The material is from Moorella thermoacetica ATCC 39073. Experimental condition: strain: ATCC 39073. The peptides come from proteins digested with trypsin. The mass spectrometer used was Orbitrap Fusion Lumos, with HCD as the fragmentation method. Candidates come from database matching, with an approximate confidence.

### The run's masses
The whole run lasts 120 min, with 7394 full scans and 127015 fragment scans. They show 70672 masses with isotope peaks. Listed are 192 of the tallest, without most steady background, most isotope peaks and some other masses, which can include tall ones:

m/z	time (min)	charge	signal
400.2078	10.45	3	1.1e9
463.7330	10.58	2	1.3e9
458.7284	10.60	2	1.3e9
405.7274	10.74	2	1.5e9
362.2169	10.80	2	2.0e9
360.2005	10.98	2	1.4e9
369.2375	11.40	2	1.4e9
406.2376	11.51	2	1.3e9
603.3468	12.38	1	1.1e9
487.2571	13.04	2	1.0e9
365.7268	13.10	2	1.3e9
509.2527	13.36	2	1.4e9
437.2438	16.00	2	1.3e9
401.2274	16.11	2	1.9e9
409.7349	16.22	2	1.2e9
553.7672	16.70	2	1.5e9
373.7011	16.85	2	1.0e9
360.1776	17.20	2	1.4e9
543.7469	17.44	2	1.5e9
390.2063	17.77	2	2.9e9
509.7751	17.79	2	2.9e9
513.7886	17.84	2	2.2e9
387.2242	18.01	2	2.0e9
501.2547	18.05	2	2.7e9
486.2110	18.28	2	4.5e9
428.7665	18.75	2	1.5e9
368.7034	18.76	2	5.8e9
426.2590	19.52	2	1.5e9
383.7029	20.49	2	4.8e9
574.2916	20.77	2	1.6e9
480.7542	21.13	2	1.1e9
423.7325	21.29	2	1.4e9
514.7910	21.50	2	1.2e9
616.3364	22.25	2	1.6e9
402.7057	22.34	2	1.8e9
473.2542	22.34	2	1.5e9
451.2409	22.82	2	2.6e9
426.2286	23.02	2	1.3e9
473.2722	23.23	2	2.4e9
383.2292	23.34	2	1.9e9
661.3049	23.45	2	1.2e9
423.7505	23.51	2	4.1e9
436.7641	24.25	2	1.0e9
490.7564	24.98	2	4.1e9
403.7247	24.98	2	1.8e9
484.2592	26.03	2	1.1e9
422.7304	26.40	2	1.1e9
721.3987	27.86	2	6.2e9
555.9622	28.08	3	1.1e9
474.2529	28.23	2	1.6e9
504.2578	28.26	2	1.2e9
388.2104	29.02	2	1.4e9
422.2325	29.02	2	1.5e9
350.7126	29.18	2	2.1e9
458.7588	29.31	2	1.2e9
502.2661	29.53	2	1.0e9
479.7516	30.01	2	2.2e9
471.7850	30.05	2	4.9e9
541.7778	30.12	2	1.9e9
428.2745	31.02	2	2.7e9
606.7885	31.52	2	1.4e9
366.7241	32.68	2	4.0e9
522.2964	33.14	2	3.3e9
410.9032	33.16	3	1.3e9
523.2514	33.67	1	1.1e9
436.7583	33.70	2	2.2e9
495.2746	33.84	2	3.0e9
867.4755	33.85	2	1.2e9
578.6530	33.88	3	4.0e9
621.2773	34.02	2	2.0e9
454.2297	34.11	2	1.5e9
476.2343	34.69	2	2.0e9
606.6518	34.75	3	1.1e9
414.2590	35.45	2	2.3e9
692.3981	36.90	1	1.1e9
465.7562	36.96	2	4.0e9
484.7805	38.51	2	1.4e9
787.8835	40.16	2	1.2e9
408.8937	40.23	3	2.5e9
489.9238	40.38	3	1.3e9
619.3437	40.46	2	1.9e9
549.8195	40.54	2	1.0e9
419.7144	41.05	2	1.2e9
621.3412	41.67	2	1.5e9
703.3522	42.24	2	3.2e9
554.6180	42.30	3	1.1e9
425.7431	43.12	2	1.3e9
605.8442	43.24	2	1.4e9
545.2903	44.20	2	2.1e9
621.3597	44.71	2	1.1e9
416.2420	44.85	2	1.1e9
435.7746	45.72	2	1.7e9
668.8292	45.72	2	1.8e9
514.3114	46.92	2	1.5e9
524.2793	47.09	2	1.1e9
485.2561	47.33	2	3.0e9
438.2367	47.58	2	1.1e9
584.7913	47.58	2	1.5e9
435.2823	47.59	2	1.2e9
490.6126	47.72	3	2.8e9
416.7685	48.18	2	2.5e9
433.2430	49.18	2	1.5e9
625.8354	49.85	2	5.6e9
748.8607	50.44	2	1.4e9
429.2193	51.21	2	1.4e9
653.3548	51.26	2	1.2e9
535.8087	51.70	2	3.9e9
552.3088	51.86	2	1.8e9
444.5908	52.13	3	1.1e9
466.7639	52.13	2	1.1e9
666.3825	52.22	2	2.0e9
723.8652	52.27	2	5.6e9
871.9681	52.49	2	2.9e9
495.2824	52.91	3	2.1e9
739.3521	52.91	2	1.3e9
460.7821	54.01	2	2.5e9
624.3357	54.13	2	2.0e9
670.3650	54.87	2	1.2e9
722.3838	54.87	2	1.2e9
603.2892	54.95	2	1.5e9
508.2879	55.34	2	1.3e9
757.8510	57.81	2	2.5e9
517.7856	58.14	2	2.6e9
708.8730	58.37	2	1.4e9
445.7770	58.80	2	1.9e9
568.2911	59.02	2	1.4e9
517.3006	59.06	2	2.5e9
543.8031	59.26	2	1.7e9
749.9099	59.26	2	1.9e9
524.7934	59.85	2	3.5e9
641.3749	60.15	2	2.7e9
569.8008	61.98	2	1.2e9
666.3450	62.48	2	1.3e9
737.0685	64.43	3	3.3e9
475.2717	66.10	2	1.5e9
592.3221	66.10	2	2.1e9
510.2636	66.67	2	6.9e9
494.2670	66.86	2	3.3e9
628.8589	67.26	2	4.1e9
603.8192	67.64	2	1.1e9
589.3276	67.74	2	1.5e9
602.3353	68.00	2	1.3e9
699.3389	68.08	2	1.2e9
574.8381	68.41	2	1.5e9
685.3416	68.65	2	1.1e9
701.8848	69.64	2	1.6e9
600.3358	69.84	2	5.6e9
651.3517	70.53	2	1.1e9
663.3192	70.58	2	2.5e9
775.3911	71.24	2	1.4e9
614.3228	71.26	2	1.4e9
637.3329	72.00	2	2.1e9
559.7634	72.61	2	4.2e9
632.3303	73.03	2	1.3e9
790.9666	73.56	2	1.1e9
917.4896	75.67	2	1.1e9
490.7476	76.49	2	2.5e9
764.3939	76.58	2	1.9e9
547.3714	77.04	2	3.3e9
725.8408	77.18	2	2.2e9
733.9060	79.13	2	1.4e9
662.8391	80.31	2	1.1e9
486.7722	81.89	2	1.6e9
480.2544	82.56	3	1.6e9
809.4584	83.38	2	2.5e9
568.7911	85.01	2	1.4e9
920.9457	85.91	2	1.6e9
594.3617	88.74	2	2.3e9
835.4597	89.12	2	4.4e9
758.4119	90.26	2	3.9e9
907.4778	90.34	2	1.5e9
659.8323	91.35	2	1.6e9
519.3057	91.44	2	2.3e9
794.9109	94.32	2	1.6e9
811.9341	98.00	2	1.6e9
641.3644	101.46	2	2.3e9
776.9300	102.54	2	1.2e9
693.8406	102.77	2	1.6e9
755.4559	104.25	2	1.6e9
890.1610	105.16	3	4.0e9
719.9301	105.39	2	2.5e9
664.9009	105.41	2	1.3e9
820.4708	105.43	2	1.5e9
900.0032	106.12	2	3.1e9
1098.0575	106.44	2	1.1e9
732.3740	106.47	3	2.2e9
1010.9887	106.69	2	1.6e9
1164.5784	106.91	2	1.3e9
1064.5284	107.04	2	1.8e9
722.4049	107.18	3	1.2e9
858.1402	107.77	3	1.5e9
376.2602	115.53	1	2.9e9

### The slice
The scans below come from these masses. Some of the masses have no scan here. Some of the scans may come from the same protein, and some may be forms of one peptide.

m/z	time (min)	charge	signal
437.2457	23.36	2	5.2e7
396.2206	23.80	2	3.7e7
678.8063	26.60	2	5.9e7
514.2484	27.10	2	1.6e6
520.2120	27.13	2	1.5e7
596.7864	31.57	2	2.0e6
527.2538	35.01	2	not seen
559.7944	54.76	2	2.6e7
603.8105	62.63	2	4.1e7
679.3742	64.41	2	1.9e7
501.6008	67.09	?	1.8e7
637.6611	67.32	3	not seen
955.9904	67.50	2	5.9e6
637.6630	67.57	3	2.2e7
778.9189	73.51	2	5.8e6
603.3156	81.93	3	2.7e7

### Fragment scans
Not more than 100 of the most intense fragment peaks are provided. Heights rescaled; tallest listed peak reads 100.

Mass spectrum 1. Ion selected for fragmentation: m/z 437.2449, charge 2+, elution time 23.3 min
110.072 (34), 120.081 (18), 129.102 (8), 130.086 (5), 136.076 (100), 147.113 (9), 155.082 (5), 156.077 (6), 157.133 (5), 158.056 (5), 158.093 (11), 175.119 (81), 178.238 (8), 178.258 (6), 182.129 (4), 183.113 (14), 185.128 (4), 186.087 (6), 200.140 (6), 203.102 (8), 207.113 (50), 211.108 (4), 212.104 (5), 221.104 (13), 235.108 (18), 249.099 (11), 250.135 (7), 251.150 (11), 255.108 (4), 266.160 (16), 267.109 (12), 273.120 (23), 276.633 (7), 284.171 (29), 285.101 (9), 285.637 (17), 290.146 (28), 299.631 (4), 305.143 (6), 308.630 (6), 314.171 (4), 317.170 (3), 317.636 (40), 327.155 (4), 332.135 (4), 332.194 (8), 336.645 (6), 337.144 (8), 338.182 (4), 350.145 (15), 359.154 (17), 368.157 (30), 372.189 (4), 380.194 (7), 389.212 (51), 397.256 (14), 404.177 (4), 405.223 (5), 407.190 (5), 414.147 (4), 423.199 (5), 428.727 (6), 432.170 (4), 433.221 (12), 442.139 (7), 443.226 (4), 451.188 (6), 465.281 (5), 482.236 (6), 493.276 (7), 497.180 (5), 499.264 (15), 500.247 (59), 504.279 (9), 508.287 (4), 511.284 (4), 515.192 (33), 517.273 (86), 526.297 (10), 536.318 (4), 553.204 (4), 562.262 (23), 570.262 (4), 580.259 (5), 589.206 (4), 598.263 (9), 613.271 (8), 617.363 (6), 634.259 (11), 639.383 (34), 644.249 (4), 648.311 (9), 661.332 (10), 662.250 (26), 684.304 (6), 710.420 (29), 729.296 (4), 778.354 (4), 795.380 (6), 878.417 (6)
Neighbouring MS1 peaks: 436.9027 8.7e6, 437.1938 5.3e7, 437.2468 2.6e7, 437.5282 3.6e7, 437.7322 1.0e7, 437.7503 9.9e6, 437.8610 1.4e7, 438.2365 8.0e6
Peptide: YALEIHK
P(correct): 0.99
Other contenders: -
Peak labels: imm. H = 110.07, y1-H2O = 129.10, y1-NH3 = 130.09, imm. Y = 136.08, y1 = 147.11, a2 = 207.11, b2 = 235.11, y2-H2O = 266.16, y2 = 284.17, ALE internal = 314.17, EIH internal = 380.19, y3 = 397.26, parent-NH3²⁺ = 428.73, LEIH internal = 493.28, y4-H2O = 508.29, y4 = 526.30, y5 = 639.38, y6 = 710.42
Further peaks fit a co-eluting peptide: TEHM[Oxidation]FMQVDR, 3+, precursor 437.19. Ions: y1 = 175.12, y2 = 290.15, b3 = 368.16, y3 = 389.21, b4 = 515.19, y4 = 517.27, y5 = 648.31, y6 = 795.38

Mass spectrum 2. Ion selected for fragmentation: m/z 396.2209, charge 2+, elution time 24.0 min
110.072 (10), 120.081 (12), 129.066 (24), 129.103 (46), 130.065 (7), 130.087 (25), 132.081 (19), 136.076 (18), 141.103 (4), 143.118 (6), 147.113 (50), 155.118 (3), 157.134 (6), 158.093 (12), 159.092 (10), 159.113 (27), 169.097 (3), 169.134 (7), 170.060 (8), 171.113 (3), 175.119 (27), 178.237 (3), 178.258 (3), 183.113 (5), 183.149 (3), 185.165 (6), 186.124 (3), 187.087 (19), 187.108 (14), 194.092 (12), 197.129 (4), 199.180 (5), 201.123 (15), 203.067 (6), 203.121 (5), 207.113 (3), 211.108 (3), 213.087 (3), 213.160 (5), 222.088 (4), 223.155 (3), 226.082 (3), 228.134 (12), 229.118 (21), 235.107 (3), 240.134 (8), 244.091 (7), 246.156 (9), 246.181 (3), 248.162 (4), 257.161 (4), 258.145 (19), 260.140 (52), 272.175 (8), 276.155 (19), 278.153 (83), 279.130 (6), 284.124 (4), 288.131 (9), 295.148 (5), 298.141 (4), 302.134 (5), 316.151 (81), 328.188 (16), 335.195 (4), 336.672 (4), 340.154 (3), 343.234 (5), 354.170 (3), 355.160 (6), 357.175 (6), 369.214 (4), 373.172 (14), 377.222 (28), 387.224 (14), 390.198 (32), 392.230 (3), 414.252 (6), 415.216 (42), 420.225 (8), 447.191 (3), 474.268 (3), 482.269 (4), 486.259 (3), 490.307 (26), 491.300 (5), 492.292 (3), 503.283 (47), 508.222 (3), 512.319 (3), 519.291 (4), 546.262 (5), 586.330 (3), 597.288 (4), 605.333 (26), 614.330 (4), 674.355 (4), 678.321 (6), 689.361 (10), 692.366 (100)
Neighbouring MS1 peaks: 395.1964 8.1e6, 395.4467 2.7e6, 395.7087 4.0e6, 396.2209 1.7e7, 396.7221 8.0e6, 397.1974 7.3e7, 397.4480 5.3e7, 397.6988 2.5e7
Peptide: VSDLVMK
P(correct): 0.99
Other contenders: -
Peak labels: y1-H2O = 129.10, y1-NH3 = 130.09, y1 = 147.11, a2 = 159.11, b2-H2O = 169.10, b2 = 187.11, y2 = 278.15, b3-H2O = 284.12, SDL-H2O internal = 298.14, b3 = 302.13, SDL internal = 316.15, DLV internal = 328.19, y3 = 377.22, a4 = 387.22, b4 = 415.22, y4 = 490.31, y5 = 605.33, y6-H2O = 674.36, y6 = 692.37

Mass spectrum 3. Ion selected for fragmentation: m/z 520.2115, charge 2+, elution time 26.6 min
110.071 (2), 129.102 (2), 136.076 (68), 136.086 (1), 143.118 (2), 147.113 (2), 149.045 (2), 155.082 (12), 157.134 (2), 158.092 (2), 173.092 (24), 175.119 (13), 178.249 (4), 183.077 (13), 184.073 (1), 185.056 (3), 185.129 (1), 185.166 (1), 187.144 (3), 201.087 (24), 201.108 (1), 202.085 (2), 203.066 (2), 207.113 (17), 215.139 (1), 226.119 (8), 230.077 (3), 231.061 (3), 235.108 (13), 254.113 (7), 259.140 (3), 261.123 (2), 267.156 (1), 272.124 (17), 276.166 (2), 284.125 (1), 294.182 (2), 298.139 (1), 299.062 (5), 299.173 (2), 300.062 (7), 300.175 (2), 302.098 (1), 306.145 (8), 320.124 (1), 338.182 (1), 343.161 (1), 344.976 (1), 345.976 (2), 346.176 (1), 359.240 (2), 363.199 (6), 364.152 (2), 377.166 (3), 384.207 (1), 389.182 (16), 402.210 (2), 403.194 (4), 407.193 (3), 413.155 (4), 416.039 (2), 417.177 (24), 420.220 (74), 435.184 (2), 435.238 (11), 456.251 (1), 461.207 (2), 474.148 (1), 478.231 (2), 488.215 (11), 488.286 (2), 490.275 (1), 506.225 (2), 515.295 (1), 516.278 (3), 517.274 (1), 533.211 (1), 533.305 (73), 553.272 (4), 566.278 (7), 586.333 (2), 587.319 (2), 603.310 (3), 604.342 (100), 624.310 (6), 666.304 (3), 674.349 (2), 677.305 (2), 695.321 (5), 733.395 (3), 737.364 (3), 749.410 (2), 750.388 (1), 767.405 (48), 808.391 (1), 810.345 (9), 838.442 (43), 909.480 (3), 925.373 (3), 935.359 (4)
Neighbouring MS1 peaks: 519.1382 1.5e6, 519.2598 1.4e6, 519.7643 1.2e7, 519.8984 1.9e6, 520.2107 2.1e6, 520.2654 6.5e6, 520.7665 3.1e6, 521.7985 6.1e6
Peptide: NDDEMPYR
P(correct): 0.99
Other contenders: -
Peak labels: imm. Y = 136.08, y1-NH3 = 158.09, y1 = 175.12, a2 = 202.09, b2 = 230.08, y2 = 338.18, y3 = 435.24, b4 = 474.15, y4 = 566.28, y5-H2O = 677.31, y5 = 695.32, y6 = 810.35, y7 = 925.37
Further peaks fit a co-eluting peptide: EAAYALGSTR, 2+, precursor 519.76. Ions: b2 = 201.09, b3 = 272.12, y2 = 276.17, y3 = 363.20, y4 = 420.22, b5 = 506.23, y5 = 533.31, y6 = 604.34, y7 = 767.41, y8 = 838.44, y9 = 909.48

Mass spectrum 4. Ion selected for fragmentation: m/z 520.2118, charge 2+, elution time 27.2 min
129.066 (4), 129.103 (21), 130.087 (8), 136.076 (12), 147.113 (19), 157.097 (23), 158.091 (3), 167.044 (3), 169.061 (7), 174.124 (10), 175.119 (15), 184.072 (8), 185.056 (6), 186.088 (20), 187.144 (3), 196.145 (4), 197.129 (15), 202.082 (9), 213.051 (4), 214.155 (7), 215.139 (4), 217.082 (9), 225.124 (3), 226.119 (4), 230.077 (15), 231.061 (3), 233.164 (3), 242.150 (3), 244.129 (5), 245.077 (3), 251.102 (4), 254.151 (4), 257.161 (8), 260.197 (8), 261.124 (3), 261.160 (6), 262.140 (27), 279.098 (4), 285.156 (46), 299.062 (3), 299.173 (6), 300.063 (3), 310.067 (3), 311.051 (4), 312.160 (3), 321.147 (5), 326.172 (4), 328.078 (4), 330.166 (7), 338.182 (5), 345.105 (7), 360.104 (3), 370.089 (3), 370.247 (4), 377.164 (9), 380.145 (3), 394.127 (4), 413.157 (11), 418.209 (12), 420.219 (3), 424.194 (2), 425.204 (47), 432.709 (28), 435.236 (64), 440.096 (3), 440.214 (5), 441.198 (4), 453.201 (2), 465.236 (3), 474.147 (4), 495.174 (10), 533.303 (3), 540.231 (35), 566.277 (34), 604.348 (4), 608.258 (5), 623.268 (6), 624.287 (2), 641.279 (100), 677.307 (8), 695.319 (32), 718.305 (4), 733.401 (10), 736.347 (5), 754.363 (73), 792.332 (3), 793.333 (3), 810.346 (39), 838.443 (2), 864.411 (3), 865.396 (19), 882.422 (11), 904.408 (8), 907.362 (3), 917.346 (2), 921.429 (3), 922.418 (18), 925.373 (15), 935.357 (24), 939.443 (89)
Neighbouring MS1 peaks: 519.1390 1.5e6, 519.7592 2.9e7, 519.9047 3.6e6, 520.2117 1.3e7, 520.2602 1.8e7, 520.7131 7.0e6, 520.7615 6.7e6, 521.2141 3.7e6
The same precursor as scan 3. Shared peaks include that scan's b4, y1, y2, y3, y4, y5, y6 and y7.
Peptide: NDDEMPYR
P(correct): 0.99
Other contenders: -
Peak labels: imm. Y = 136.08, y1-NH3 = 158.09, y1 = 175.12, a2 = 202.08, b2-NH3 = 213.05, b2 = 230.08, b3-NH3 = 328.08, y2 = 338.18, b3 = 345.11, DDE internal = 360.10, y3-NH3 = 418.21, y3 = 435.24, b4 = 474.15, y4 = 566.28, y5-H2O = 677.31, y5 = 695.32, y6-H2O = 792.33, y6 = 810.35, y7-H2O = 907.36, y7 = 925.37
Further peaks fit a co-eluting peptide: VGQITDYDK, 2+, precursor 519.76. Ions: y1 = 147.11, b2 = 157.10, y2 = 262.14, b3 = 285.16, y3 = 425.20, y4 = 540.23, y5 = 641.28, y6 = 754.36, y7 = 882.42, y8 = 939.44

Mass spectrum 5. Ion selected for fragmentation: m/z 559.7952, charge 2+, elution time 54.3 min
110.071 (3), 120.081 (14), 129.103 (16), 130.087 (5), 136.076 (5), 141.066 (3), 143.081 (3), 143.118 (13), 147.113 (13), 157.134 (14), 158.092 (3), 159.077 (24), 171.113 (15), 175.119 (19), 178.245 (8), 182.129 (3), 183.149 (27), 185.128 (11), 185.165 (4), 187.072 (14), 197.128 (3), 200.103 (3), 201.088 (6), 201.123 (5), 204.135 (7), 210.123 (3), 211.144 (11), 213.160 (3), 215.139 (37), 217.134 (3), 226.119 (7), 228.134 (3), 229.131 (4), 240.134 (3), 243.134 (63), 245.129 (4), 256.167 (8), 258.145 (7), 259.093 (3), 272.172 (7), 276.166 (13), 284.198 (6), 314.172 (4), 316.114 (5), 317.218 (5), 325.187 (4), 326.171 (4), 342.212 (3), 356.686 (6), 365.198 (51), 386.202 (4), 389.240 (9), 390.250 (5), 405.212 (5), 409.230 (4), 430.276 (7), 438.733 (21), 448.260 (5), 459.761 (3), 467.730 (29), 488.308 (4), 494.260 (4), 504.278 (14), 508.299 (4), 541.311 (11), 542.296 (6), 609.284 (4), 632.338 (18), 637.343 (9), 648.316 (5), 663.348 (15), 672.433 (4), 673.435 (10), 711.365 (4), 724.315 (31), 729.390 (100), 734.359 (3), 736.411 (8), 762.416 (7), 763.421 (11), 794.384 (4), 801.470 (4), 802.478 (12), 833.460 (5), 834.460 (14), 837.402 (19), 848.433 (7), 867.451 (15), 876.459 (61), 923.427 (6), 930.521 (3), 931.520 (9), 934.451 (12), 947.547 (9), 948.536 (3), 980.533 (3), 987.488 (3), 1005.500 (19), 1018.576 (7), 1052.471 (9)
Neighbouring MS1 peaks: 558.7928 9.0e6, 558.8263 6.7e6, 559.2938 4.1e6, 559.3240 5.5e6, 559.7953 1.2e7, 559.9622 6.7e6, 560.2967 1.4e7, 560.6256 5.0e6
Peptide: IEFPQVETR
P(correct): 0.99
Other contenders: -
Peak labels: imm. F = 120.08, y1-NH3 = 158.09, y1 = 175.12, a2 = 215.14, FP-CO internal = 217.13, PQ internal = 226.12, QV internal = 228.13, b2 = 243.13, FP internal = 245.13, y2 = 276.17, PQV internal = 325.19, y6-NH3²⁺ = 356.69, y6²⁺ = 365.20, y3 = 405.21, y7²⁺ = 438.73, y4 = 504.28, y5 = 632.34, y6 = 729.39, y7 = 876.46, y8-H2O = 987.49, y8 = 1005.50
Further peaks fit a co-eluting peptide: DAEEIAVLEK, 2+, precursor 558.79. Ions: y1 = 147.11, b2 = 187.07, b3 = 316.11, y3 = 389.24, y4 = 488.31, y6 = 672.43, y7 = 801.47, y8 = 930.52

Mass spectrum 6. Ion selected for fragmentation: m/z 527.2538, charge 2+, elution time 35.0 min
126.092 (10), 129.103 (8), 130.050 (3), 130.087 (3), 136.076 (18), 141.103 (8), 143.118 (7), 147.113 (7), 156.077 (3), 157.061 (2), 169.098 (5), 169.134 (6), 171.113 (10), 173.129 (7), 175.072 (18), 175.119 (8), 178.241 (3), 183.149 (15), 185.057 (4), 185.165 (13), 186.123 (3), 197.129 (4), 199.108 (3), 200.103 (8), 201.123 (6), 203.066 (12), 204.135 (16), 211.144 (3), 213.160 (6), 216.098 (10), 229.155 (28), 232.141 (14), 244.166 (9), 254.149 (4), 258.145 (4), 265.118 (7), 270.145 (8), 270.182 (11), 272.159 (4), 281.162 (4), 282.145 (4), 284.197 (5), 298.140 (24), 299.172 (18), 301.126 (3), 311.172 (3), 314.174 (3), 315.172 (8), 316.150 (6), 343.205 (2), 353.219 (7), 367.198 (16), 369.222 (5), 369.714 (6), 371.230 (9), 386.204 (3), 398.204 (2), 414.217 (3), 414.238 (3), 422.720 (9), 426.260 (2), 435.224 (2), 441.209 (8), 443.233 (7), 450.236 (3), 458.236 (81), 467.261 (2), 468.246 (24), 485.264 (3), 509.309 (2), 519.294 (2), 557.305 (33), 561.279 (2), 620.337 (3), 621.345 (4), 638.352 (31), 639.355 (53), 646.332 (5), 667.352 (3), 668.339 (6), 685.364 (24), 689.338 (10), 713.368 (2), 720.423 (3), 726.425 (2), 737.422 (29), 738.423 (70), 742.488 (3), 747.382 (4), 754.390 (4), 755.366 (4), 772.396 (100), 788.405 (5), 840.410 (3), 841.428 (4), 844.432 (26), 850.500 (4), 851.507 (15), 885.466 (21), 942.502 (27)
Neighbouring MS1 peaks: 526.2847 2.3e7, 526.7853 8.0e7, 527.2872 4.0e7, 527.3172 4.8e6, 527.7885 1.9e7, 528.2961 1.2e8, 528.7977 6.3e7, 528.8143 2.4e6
Peptide: unknown

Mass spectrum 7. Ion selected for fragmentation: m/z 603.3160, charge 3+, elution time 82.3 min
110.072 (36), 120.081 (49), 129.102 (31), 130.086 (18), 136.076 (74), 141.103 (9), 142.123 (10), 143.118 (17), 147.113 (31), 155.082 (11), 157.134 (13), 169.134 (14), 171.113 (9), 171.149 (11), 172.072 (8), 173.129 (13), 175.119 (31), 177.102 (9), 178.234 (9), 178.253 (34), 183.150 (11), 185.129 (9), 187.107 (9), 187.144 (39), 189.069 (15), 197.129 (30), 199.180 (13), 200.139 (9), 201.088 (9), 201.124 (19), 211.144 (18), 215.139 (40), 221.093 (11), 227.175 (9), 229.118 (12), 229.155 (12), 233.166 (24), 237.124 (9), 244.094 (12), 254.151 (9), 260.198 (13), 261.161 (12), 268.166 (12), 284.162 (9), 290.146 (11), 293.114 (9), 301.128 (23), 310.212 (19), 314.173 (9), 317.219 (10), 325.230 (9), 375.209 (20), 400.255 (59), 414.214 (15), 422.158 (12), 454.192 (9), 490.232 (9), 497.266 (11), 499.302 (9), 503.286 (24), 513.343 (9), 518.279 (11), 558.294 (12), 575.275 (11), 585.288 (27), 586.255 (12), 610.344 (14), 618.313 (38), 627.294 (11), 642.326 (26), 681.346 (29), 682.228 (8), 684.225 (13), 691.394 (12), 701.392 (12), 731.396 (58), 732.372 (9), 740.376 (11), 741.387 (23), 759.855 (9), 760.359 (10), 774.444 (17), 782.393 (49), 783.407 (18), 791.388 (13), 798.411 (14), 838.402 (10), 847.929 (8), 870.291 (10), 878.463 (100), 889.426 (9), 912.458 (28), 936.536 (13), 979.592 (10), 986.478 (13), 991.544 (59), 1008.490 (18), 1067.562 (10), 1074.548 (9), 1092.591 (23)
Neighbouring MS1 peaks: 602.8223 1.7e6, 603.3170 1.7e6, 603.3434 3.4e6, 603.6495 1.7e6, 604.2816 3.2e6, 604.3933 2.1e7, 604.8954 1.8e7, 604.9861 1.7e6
Peptide: YHLIDVGNITYEELK as its M+1 isotope
P(correct): 0.99
Other contenders: -
Peak labels: imm. H = 110.07, y1-H2O = 129.10, y1-NH3 = 130.09, imm. Y = 136.08, y1 = 147.11, y2 = 260.20, b2 = 301.13, b3 = 414.21, YEE internal = 422.16, y4 = 518.28, b5 = 642.33, y5 = 681.35, b6 = 741.39, y6 = 782.39, b7 = 798.41, b8 = 912.46

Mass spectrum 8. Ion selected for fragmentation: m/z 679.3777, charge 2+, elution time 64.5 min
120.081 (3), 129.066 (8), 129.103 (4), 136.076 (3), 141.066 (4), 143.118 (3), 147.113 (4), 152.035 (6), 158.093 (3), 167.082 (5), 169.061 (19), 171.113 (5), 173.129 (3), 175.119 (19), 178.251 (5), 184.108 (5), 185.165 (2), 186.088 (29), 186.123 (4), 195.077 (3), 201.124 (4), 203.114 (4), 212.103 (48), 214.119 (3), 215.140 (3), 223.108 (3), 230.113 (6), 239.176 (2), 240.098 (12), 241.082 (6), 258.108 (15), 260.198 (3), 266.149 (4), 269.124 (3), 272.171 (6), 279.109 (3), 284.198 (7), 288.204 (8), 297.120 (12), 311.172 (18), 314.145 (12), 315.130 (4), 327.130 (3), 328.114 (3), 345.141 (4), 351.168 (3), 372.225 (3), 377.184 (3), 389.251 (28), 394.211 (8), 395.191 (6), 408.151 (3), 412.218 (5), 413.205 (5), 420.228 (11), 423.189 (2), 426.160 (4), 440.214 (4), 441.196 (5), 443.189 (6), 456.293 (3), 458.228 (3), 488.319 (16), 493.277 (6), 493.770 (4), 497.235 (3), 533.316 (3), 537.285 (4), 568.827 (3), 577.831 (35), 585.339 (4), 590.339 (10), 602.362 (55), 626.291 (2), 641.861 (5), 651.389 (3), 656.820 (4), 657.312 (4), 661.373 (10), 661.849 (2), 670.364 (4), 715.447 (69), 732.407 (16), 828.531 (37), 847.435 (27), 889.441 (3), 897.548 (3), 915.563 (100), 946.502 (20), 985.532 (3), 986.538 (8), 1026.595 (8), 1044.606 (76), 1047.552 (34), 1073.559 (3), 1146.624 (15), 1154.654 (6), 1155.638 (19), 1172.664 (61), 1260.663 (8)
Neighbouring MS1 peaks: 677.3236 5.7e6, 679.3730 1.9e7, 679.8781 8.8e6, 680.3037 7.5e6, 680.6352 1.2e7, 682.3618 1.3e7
Peptide: GQQESLLNVTIR
P(correct): 0.99
Other contenders: -
Peak labels: a2 = 158.09, b2-NH3 = 169.06, SL-CO internal = 173.13, y1 = 175.12, b2 = 186.09, NV-CO internal = 186.12, SL internal = 201.12, NV internal = 214.12, TI internal = 215.14, QE-CO internal = 230.11, QE-H2O internal = 240.10, QE internal = 258.11, y2 = 288.20, b3-NH3 = 297.12, b3 = 314.15, QES-H2O internal = 327.13, QES internal = 345.14, y3-NH3 = 372.23, y3 = 389.25, b4-NH3 = 426.16, b4 = 443.19, QESL internal = 458.23, y4 = 488.32, y10-H2O²⁺ = 577.83, y5-NH3 = 585.34, y5 = 602.36, y11-H2O²⁺ = 641.86, parent-H2O²⁺ = 670.36, y6 = 715.45, y7 = 828.53, y8-H2O = 897.55, y8 = 915.56, y9-H2O = 1026.60, y9 = 1044.61, y10-H2O = 1154.65, y10-NH3 = 1155.64, y10 = 1172.66

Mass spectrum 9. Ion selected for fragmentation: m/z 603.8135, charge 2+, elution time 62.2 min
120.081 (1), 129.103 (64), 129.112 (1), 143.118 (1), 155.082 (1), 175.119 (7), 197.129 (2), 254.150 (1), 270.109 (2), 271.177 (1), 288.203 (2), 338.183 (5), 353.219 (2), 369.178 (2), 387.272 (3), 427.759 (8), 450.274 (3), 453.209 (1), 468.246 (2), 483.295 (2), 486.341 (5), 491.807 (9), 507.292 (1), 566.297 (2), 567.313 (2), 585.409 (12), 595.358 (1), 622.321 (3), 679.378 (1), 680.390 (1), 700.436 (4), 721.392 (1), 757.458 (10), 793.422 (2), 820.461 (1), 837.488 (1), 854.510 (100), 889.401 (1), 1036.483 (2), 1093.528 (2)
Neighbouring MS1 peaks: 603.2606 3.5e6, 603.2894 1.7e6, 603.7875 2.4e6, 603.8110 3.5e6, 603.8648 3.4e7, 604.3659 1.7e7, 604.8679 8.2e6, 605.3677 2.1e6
Peptide: LGDQNLLDYR
P(correct): 0.90
Other contenders: -
Peak labels: a2 = 143.12, y1 = 175.12, y2 = 338.18, y3 = 453.21, y4 = 566.30, y5 = 679.38, y6 = 793.42, y9 = 1093.53

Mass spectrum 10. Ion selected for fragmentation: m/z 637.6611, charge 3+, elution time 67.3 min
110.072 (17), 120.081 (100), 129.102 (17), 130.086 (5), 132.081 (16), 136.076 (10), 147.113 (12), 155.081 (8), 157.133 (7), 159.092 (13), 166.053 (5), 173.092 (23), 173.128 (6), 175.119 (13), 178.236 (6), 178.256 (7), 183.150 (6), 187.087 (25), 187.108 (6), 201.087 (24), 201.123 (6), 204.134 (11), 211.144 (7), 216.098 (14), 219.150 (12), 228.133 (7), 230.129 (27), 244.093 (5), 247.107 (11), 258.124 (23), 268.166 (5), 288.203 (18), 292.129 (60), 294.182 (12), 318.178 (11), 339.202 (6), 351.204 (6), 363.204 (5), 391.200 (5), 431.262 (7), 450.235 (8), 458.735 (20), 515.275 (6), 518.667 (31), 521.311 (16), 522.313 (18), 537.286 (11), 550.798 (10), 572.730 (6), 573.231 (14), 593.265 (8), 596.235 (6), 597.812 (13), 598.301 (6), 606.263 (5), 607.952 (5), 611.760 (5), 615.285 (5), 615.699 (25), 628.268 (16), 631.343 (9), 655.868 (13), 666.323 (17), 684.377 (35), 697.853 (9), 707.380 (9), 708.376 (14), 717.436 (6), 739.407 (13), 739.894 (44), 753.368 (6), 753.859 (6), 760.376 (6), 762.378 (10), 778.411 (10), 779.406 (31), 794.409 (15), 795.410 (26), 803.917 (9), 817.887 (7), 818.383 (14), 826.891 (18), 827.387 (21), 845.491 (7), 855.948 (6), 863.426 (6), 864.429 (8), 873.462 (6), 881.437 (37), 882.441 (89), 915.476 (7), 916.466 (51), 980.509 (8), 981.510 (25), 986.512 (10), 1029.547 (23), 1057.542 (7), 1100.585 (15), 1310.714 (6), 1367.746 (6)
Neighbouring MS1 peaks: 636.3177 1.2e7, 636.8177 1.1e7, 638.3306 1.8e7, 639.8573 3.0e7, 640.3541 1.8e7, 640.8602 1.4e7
Peptide: AESQQGPLAIHLEFQSR
P(correct): 0.99
Other contenders: -
Peak labels: imm. H = 110.07, imm. F = 120.08, GP internal = 155.08, a2 = 173.09, y1 = 175.12, PL-CO internal = 183.15, b2 = 201.09, PL internal = 211.14, SQ internal = 216.10, GPL internal = 268.17, GPLA internal = 339.20, y7²⁺ = 458.74, y8²⁺ = 515.28, y4 = 537.29, y9²⁺ = 550.80, y11²⁺ = 655.87, y5 = 666.32, y12²⁺ = 684.38, y13-H2O²⁺ = 739.41, y13-NH3²⁺ = 739.89, y6-NH3 = 762.38, y6 = 779.41, y14-NH3²⁺ = 803.92, y15²⁺ = 855.95, b9-H2O = 864.43, b9 = 882.44, y7 = 916.47, y8 = 1029.55, y9 = 1100.59, y11 = 1310.71, y12 = 1367.75

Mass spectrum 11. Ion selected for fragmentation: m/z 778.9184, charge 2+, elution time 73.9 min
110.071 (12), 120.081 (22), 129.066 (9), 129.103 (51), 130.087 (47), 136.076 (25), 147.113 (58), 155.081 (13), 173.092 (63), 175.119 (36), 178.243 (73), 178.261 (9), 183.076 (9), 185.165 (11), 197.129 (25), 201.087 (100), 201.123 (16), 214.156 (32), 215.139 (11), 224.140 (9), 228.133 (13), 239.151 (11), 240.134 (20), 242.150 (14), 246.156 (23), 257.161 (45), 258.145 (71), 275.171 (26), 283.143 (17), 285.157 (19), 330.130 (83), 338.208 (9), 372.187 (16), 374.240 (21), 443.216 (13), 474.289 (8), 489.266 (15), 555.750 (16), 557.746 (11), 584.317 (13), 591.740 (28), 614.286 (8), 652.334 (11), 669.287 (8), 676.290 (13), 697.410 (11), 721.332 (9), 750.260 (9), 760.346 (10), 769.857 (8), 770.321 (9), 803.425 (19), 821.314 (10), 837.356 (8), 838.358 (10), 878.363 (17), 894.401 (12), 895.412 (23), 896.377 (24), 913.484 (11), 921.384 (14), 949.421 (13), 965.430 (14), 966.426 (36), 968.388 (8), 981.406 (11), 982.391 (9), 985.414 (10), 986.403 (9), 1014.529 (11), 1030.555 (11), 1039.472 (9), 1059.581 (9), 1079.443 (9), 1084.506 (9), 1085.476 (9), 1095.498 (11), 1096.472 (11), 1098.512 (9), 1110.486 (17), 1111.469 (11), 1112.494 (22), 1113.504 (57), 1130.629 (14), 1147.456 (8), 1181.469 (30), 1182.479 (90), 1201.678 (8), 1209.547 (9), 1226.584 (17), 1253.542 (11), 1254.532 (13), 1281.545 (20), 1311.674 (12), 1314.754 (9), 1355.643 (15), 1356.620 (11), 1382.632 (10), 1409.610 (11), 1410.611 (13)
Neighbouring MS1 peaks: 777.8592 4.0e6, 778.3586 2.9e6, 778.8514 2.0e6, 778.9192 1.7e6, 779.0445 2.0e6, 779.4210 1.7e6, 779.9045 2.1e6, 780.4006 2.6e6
Peptide: GLNLENISGNADVIK
P(correct): 0.90
Other contenders: -
Peak labels: y1-H2O = 129.10, y1-NH3 = 130.09, y1 = 147.11, a3 = 257.16, b3 = 285.16, y4 = 474.29, y8 = 803.43, y10 = 1030.56

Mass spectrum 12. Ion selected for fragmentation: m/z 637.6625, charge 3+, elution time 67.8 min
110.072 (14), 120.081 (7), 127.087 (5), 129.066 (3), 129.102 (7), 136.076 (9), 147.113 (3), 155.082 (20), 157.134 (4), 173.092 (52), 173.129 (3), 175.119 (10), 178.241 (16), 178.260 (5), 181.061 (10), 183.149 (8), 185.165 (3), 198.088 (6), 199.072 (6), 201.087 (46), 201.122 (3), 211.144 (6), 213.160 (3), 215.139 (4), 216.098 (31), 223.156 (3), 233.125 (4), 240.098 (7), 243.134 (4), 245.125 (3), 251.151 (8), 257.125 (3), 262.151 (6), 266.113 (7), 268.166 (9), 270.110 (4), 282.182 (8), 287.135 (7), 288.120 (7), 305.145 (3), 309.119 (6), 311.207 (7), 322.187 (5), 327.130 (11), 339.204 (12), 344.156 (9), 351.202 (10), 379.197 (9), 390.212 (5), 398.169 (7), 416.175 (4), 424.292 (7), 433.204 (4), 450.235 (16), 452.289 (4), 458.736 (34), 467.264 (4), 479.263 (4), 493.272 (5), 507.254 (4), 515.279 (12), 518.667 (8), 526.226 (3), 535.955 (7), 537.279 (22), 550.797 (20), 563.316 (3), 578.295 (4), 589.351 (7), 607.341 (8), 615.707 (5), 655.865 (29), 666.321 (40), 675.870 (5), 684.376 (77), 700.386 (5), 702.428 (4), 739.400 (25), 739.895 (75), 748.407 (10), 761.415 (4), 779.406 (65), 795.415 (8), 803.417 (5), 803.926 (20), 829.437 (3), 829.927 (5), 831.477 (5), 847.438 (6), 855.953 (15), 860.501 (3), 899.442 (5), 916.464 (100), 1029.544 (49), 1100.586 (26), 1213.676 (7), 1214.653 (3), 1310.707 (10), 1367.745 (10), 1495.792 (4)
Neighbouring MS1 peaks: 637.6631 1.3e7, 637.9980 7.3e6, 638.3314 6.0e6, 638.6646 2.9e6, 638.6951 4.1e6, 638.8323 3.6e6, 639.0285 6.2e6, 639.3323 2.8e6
Same precursor as scan 10 and at about the same time. The peaks in common include scan 10's y8, y8²⁺, y9, y9²⁺, y11²⁺, y12, y12²⁺ and y15²⁺.
Peptide: AESQQGPLAIHLEFQSR
P(correct): 0.99
Other contenders: -
Peak labels: imm. H = 110.07, imm. F = 120.08, GP-CO internal = 127.09, GP internal = 155.08, a2 = 173.09, y1 = 175.12, PL-CO internal = 183.15, SQ-H2O internal = 198.09, b2 = 201.09, PL internal = 211.14, LE-CO internal = 215.14, SQ internal = 216.10, IH-CO internal = 223.16, LE internal = 243.13, y2-NH3 = 245.13, IH internal = 251.15, QQ internal = 257.13, y2 = 262.15, GPL internal = 268.17, b3-H2O = 270.11, PLA internal = 282.18, b3 = 288.12, AIH internal = 322.19, GPLA internal = 339.20, SQQ internal = 344.16, y3 = 390.21, b4-H2O = 398.17, b4 = 416.18, y7²⁺ = 458.74, y8²⁺ = 515.28, b5-H2O = 526.23, y4 = 537.28, y9²⁺ = 550.80, y10²⁺ = 607.34, y11²⁺ = 655.87, y5 = 666.32, y12²⁺ = 684.38, y13-H2O²⁺ = 739.40, y13-NH3²⁺ = 739.90, y13²⁺ = 748.41, y6 = 779.41, y14-NH3²⁺ = 803.93, y15-NH3²⁺ = 847.44, y15²⁺ = 855.95, y7-NH3 = 899.44, y7 = 916.46, y8 = 1029.54, y9 = 1100.59, y10 = 1213.68, y12 = 1367.75, y13 = 1495.79

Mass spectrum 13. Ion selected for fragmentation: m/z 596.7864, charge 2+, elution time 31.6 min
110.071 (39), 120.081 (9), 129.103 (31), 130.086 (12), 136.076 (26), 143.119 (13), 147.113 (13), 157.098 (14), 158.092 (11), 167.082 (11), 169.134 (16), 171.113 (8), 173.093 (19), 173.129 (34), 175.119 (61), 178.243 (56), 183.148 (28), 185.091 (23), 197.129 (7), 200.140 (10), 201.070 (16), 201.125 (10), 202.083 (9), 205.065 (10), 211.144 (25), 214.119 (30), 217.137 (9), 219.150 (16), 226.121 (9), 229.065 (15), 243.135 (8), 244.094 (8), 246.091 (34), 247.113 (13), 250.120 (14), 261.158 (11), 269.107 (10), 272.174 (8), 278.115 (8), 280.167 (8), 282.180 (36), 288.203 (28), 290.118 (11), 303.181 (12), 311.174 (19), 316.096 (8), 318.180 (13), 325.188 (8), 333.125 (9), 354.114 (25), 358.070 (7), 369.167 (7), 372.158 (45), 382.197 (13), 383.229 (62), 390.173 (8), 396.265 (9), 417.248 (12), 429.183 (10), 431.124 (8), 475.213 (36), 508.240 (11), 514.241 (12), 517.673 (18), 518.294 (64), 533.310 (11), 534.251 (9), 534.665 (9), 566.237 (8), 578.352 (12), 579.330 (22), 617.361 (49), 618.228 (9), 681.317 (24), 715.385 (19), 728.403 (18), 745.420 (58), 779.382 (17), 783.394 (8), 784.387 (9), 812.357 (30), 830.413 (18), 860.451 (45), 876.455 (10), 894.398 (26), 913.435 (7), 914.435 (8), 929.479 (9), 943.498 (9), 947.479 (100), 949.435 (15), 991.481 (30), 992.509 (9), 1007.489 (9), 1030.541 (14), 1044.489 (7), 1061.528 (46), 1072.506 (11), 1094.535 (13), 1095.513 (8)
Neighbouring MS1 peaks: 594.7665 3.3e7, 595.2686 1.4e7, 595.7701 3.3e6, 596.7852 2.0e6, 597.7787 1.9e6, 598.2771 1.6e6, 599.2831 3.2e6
Peptide: MNSDQVTELR
P(correct): 0.99
Other contenders: -
Peak labels: y1-NH3 = 158.09, y1 = 175.12, b2-NH3 = 229.07, b2 = 246.09, y2 = 288.20, b3-NH3 = 316.10, b3 = 333.13, y3 = 417.25, b4-NH3 = 431.12, y4 = 518.29, y5 = 617.36, y6-NH3 = 728.40, y6 = 745.42, y7 = 860.45, y8-H2O = 929.48, y8 = 947.48, y9-NH3 = 1044.49, y9 = 1061.53

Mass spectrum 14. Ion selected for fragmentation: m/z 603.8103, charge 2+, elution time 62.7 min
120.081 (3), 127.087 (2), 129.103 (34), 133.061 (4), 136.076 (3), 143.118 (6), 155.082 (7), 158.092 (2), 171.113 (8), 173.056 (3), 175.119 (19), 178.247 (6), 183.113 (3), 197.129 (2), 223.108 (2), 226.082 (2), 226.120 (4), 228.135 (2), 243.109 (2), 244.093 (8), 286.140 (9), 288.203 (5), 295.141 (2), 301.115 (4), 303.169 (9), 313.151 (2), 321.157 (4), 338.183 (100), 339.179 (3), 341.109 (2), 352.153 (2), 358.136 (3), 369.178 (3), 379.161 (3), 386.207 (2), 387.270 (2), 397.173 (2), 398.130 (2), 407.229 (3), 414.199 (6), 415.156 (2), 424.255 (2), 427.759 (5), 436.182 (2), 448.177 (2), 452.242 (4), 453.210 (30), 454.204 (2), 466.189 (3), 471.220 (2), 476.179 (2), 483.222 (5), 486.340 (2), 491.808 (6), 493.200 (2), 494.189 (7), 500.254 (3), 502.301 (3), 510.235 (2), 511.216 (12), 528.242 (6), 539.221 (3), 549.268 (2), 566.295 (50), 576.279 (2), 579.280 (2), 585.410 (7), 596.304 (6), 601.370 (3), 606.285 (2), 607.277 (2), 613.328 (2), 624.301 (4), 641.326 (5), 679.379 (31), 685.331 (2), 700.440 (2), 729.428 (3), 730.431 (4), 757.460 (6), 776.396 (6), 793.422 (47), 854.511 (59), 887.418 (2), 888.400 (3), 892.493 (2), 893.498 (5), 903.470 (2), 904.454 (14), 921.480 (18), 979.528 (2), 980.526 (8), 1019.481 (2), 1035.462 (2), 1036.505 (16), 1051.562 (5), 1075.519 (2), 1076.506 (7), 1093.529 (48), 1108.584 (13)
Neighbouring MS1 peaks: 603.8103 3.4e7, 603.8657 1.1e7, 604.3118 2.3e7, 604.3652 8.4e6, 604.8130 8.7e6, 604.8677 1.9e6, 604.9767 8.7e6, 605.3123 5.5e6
The same precursor as scan 9 and at about the same time. Recurring here: that scan's y1, y2, y3, y4, y5, y6 and y9.
Peptide: LGDQNLLDYR
P(correct): 0.99
Other contenders: -
Peak labels: imm. Y = 136.08, a2 = 143.12, y1-NH3 = 158.09, b2 = 171.11, GD internal = 173.06, y1 = 175.12, NL internal = 228.14, QN internal = 243.11, DQ internal = 244.09, b3 = 286.14, GDQ internal = 301.12, y2-NH3 = 321.16, y2 = 338.18, DQN internal = 358.14, a4 = 386.21, b4-NH3 = 397.17, b4 = 414.20, GDQN internal = 415.16, y3-NH3 = 436.18, y7-H2O²⁺ = 452.24, y3 = 453.21, DQNL internal = 471.22, b5-H2O = 510.24, b5-NH3 = 511.22, b5 = 528.24, y4-NH3 = 549.27, y4 = 566.30, a6 = 613.33, b6-NH3 = 624.30, b6 = 641.33, y5 = 679.38, y6-NH3 = 776.40, y6 = 793.42, y7-H2O = 903.47, y7-NH3 = 904.45, y7 = 921.48, y8-NH3 = 1019.48, y8 = 1036.51, y9-H2O = 1075.52, y9-NH3 = 1076.51, y9 = 1093.53

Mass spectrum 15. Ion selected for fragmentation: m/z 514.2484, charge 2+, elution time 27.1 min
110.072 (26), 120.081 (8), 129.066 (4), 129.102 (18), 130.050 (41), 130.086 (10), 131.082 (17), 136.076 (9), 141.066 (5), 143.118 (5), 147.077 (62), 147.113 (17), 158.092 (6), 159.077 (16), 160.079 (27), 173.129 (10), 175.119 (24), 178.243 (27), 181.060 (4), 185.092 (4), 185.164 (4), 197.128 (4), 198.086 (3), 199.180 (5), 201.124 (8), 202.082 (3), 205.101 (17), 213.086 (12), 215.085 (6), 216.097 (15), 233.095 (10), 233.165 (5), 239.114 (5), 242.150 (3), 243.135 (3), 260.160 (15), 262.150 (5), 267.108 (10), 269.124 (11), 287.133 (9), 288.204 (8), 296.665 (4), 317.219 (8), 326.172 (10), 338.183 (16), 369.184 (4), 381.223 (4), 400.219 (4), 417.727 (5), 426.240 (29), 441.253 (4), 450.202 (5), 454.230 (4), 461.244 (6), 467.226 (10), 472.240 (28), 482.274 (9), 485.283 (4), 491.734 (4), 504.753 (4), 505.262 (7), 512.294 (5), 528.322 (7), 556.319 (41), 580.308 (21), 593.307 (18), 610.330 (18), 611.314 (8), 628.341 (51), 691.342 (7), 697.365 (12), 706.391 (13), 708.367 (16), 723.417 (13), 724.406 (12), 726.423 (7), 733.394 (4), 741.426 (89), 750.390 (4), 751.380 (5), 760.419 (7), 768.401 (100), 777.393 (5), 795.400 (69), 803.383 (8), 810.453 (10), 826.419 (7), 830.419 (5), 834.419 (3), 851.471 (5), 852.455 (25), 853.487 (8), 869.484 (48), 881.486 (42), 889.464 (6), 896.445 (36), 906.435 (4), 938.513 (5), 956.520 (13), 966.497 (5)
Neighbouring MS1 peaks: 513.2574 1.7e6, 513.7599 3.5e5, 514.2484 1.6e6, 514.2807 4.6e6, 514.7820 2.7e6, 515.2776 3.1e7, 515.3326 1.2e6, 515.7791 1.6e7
Peptide: MTSQLEYR
P(correct): 0.99
Other contenders: -
Peak labels: imm. Y = 136.08, y1-NH3 = 158.09, y1 = 175.12, a2 = 205.10, b2-H2O = 215.09, b2 = 233.10, y2 = 338.18, y3-NH3 = 450.20, y3 = 467.23, y4 = 580.31, y5-NH3 = 691.34, y5 = 708.37, y6-H2O = 777.39, y6 = 795.40, y7 = 896.45

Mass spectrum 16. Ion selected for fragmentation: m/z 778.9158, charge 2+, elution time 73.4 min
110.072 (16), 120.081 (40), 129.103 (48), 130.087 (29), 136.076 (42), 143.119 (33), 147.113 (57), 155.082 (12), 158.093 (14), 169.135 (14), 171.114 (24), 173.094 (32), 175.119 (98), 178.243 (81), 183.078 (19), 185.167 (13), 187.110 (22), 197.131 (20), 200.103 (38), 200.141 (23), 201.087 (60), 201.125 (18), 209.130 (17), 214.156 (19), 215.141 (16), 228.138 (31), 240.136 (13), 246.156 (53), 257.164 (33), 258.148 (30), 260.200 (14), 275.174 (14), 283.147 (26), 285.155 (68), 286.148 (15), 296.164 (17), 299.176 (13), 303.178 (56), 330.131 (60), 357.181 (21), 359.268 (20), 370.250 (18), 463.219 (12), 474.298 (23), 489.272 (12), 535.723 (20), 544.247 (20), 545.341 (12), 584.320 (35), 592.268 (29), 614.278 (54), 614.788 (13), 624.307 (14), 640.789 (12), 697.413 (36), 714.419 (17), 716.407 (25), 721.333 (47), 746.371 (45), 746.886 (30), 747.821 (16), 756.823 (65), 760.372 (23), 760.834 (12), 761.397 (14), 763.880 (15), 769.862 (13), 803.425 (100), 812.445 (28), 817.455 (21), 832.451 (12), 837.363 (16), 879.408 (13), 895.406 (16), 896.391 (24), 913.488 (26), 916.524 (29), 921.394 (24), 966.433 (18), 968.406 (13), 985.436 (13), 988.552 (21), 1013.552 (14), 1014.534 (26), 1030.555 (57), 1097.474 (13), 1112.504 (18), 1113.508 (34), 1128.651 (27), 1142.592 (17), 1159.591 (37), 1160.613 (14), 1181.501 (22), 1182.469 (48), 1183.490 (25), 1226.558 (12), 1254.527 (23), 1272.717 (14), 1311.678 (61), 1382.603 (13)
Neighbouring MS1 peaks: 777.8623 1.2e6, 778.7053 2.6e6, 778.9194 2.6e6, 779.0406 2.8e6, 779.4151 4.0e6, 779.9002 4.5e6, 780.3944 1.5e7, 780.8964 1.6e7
Same precursor as scan 11. Recurring here: scan 11's b3, y1, y4, y8 and y10.
Peptide: GLNLENISGNADVIK
P(correct): 0.99
Other contenders: -
Peak labels: y1-H2O = 129.10, y1-NH3 = 130.09, a2 = 143.12, y1 = 147.11, b2 = 171.11, ISG-H2O internal = 240.14, a3 = 257.16, ISG internal = 258.15, y2 = 260.20, b3 = 285.16, NLE internal = 357.18, y3 = 359.27, y4 = 474.30, y5 = 545.34, b6-NH3 = 624.31, y7 = 716.41, y8 = 803.43, y9 = 916.52, y10-NH3 = 1013.55, y10 = 1030.56, y11-NH3 = 1142.59, y11 = 1159.59

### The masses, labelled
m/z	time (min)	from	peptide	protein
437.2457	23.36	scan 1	YALEIHK	Transposase (Q2RGS0)
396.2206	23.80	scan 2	VSDLVMK	Transposase (Q2RGS0)
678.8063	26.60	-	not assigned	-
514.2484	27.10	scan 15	MTSQLEYR	Transposase (Q2RGS0)
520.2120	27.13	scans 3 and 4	NDDEMPYR	Transposase (Q2RGS0)
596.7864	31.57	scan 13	MNSDQVTELR	CRISPR-associated exonuclease Cas4 (Q2RHR0)
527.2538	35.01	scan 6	not assigned	-
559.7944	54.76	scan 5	IEFPQVETR	Transposase (Q2RGS0)
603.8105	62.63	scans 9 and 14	LGDQNLLDYR	Transposase (Q2RGS0)
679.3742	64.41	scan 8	GQQESLLNVTIR	a variant or close relative of Transposase (Q2RGS0)
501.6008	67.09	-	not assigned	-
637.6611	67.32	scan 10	AESQQGPLAIHLEFQSR	Transposase (Q2RGS0)
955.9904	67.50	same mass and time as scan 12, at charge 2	AESQQGPLAIHLEFQSR	Transposase (Q2RGS0)
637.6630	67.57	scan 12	AESQQGPLAIHLEFQSR	Transposase (Q2RGS0)
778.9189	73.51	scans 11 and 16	GLNLENISGNADVIK	CRISPR-associated exonuclease Cas4 (Q2RHR0)
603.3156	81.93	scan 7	YHLIDVGNITYEELK as its M+1 isotope	Transposase (Q2RGS0)

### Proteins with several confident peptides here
- Scans 1, 2, 3, 4, 5, 7, 8, 9, 10, 12, 14 and 15: 9 peptides of Transposase (Moth_2074, Q2RGS0) or of its close relatives.
- Scans 11, 13 and 16: 2 peptides of CRISPR-associated exonuclease Cas4 (Moth_1728, Q2RHR0). These scans cover residues 1-10 and 35-49 of its 177 residues.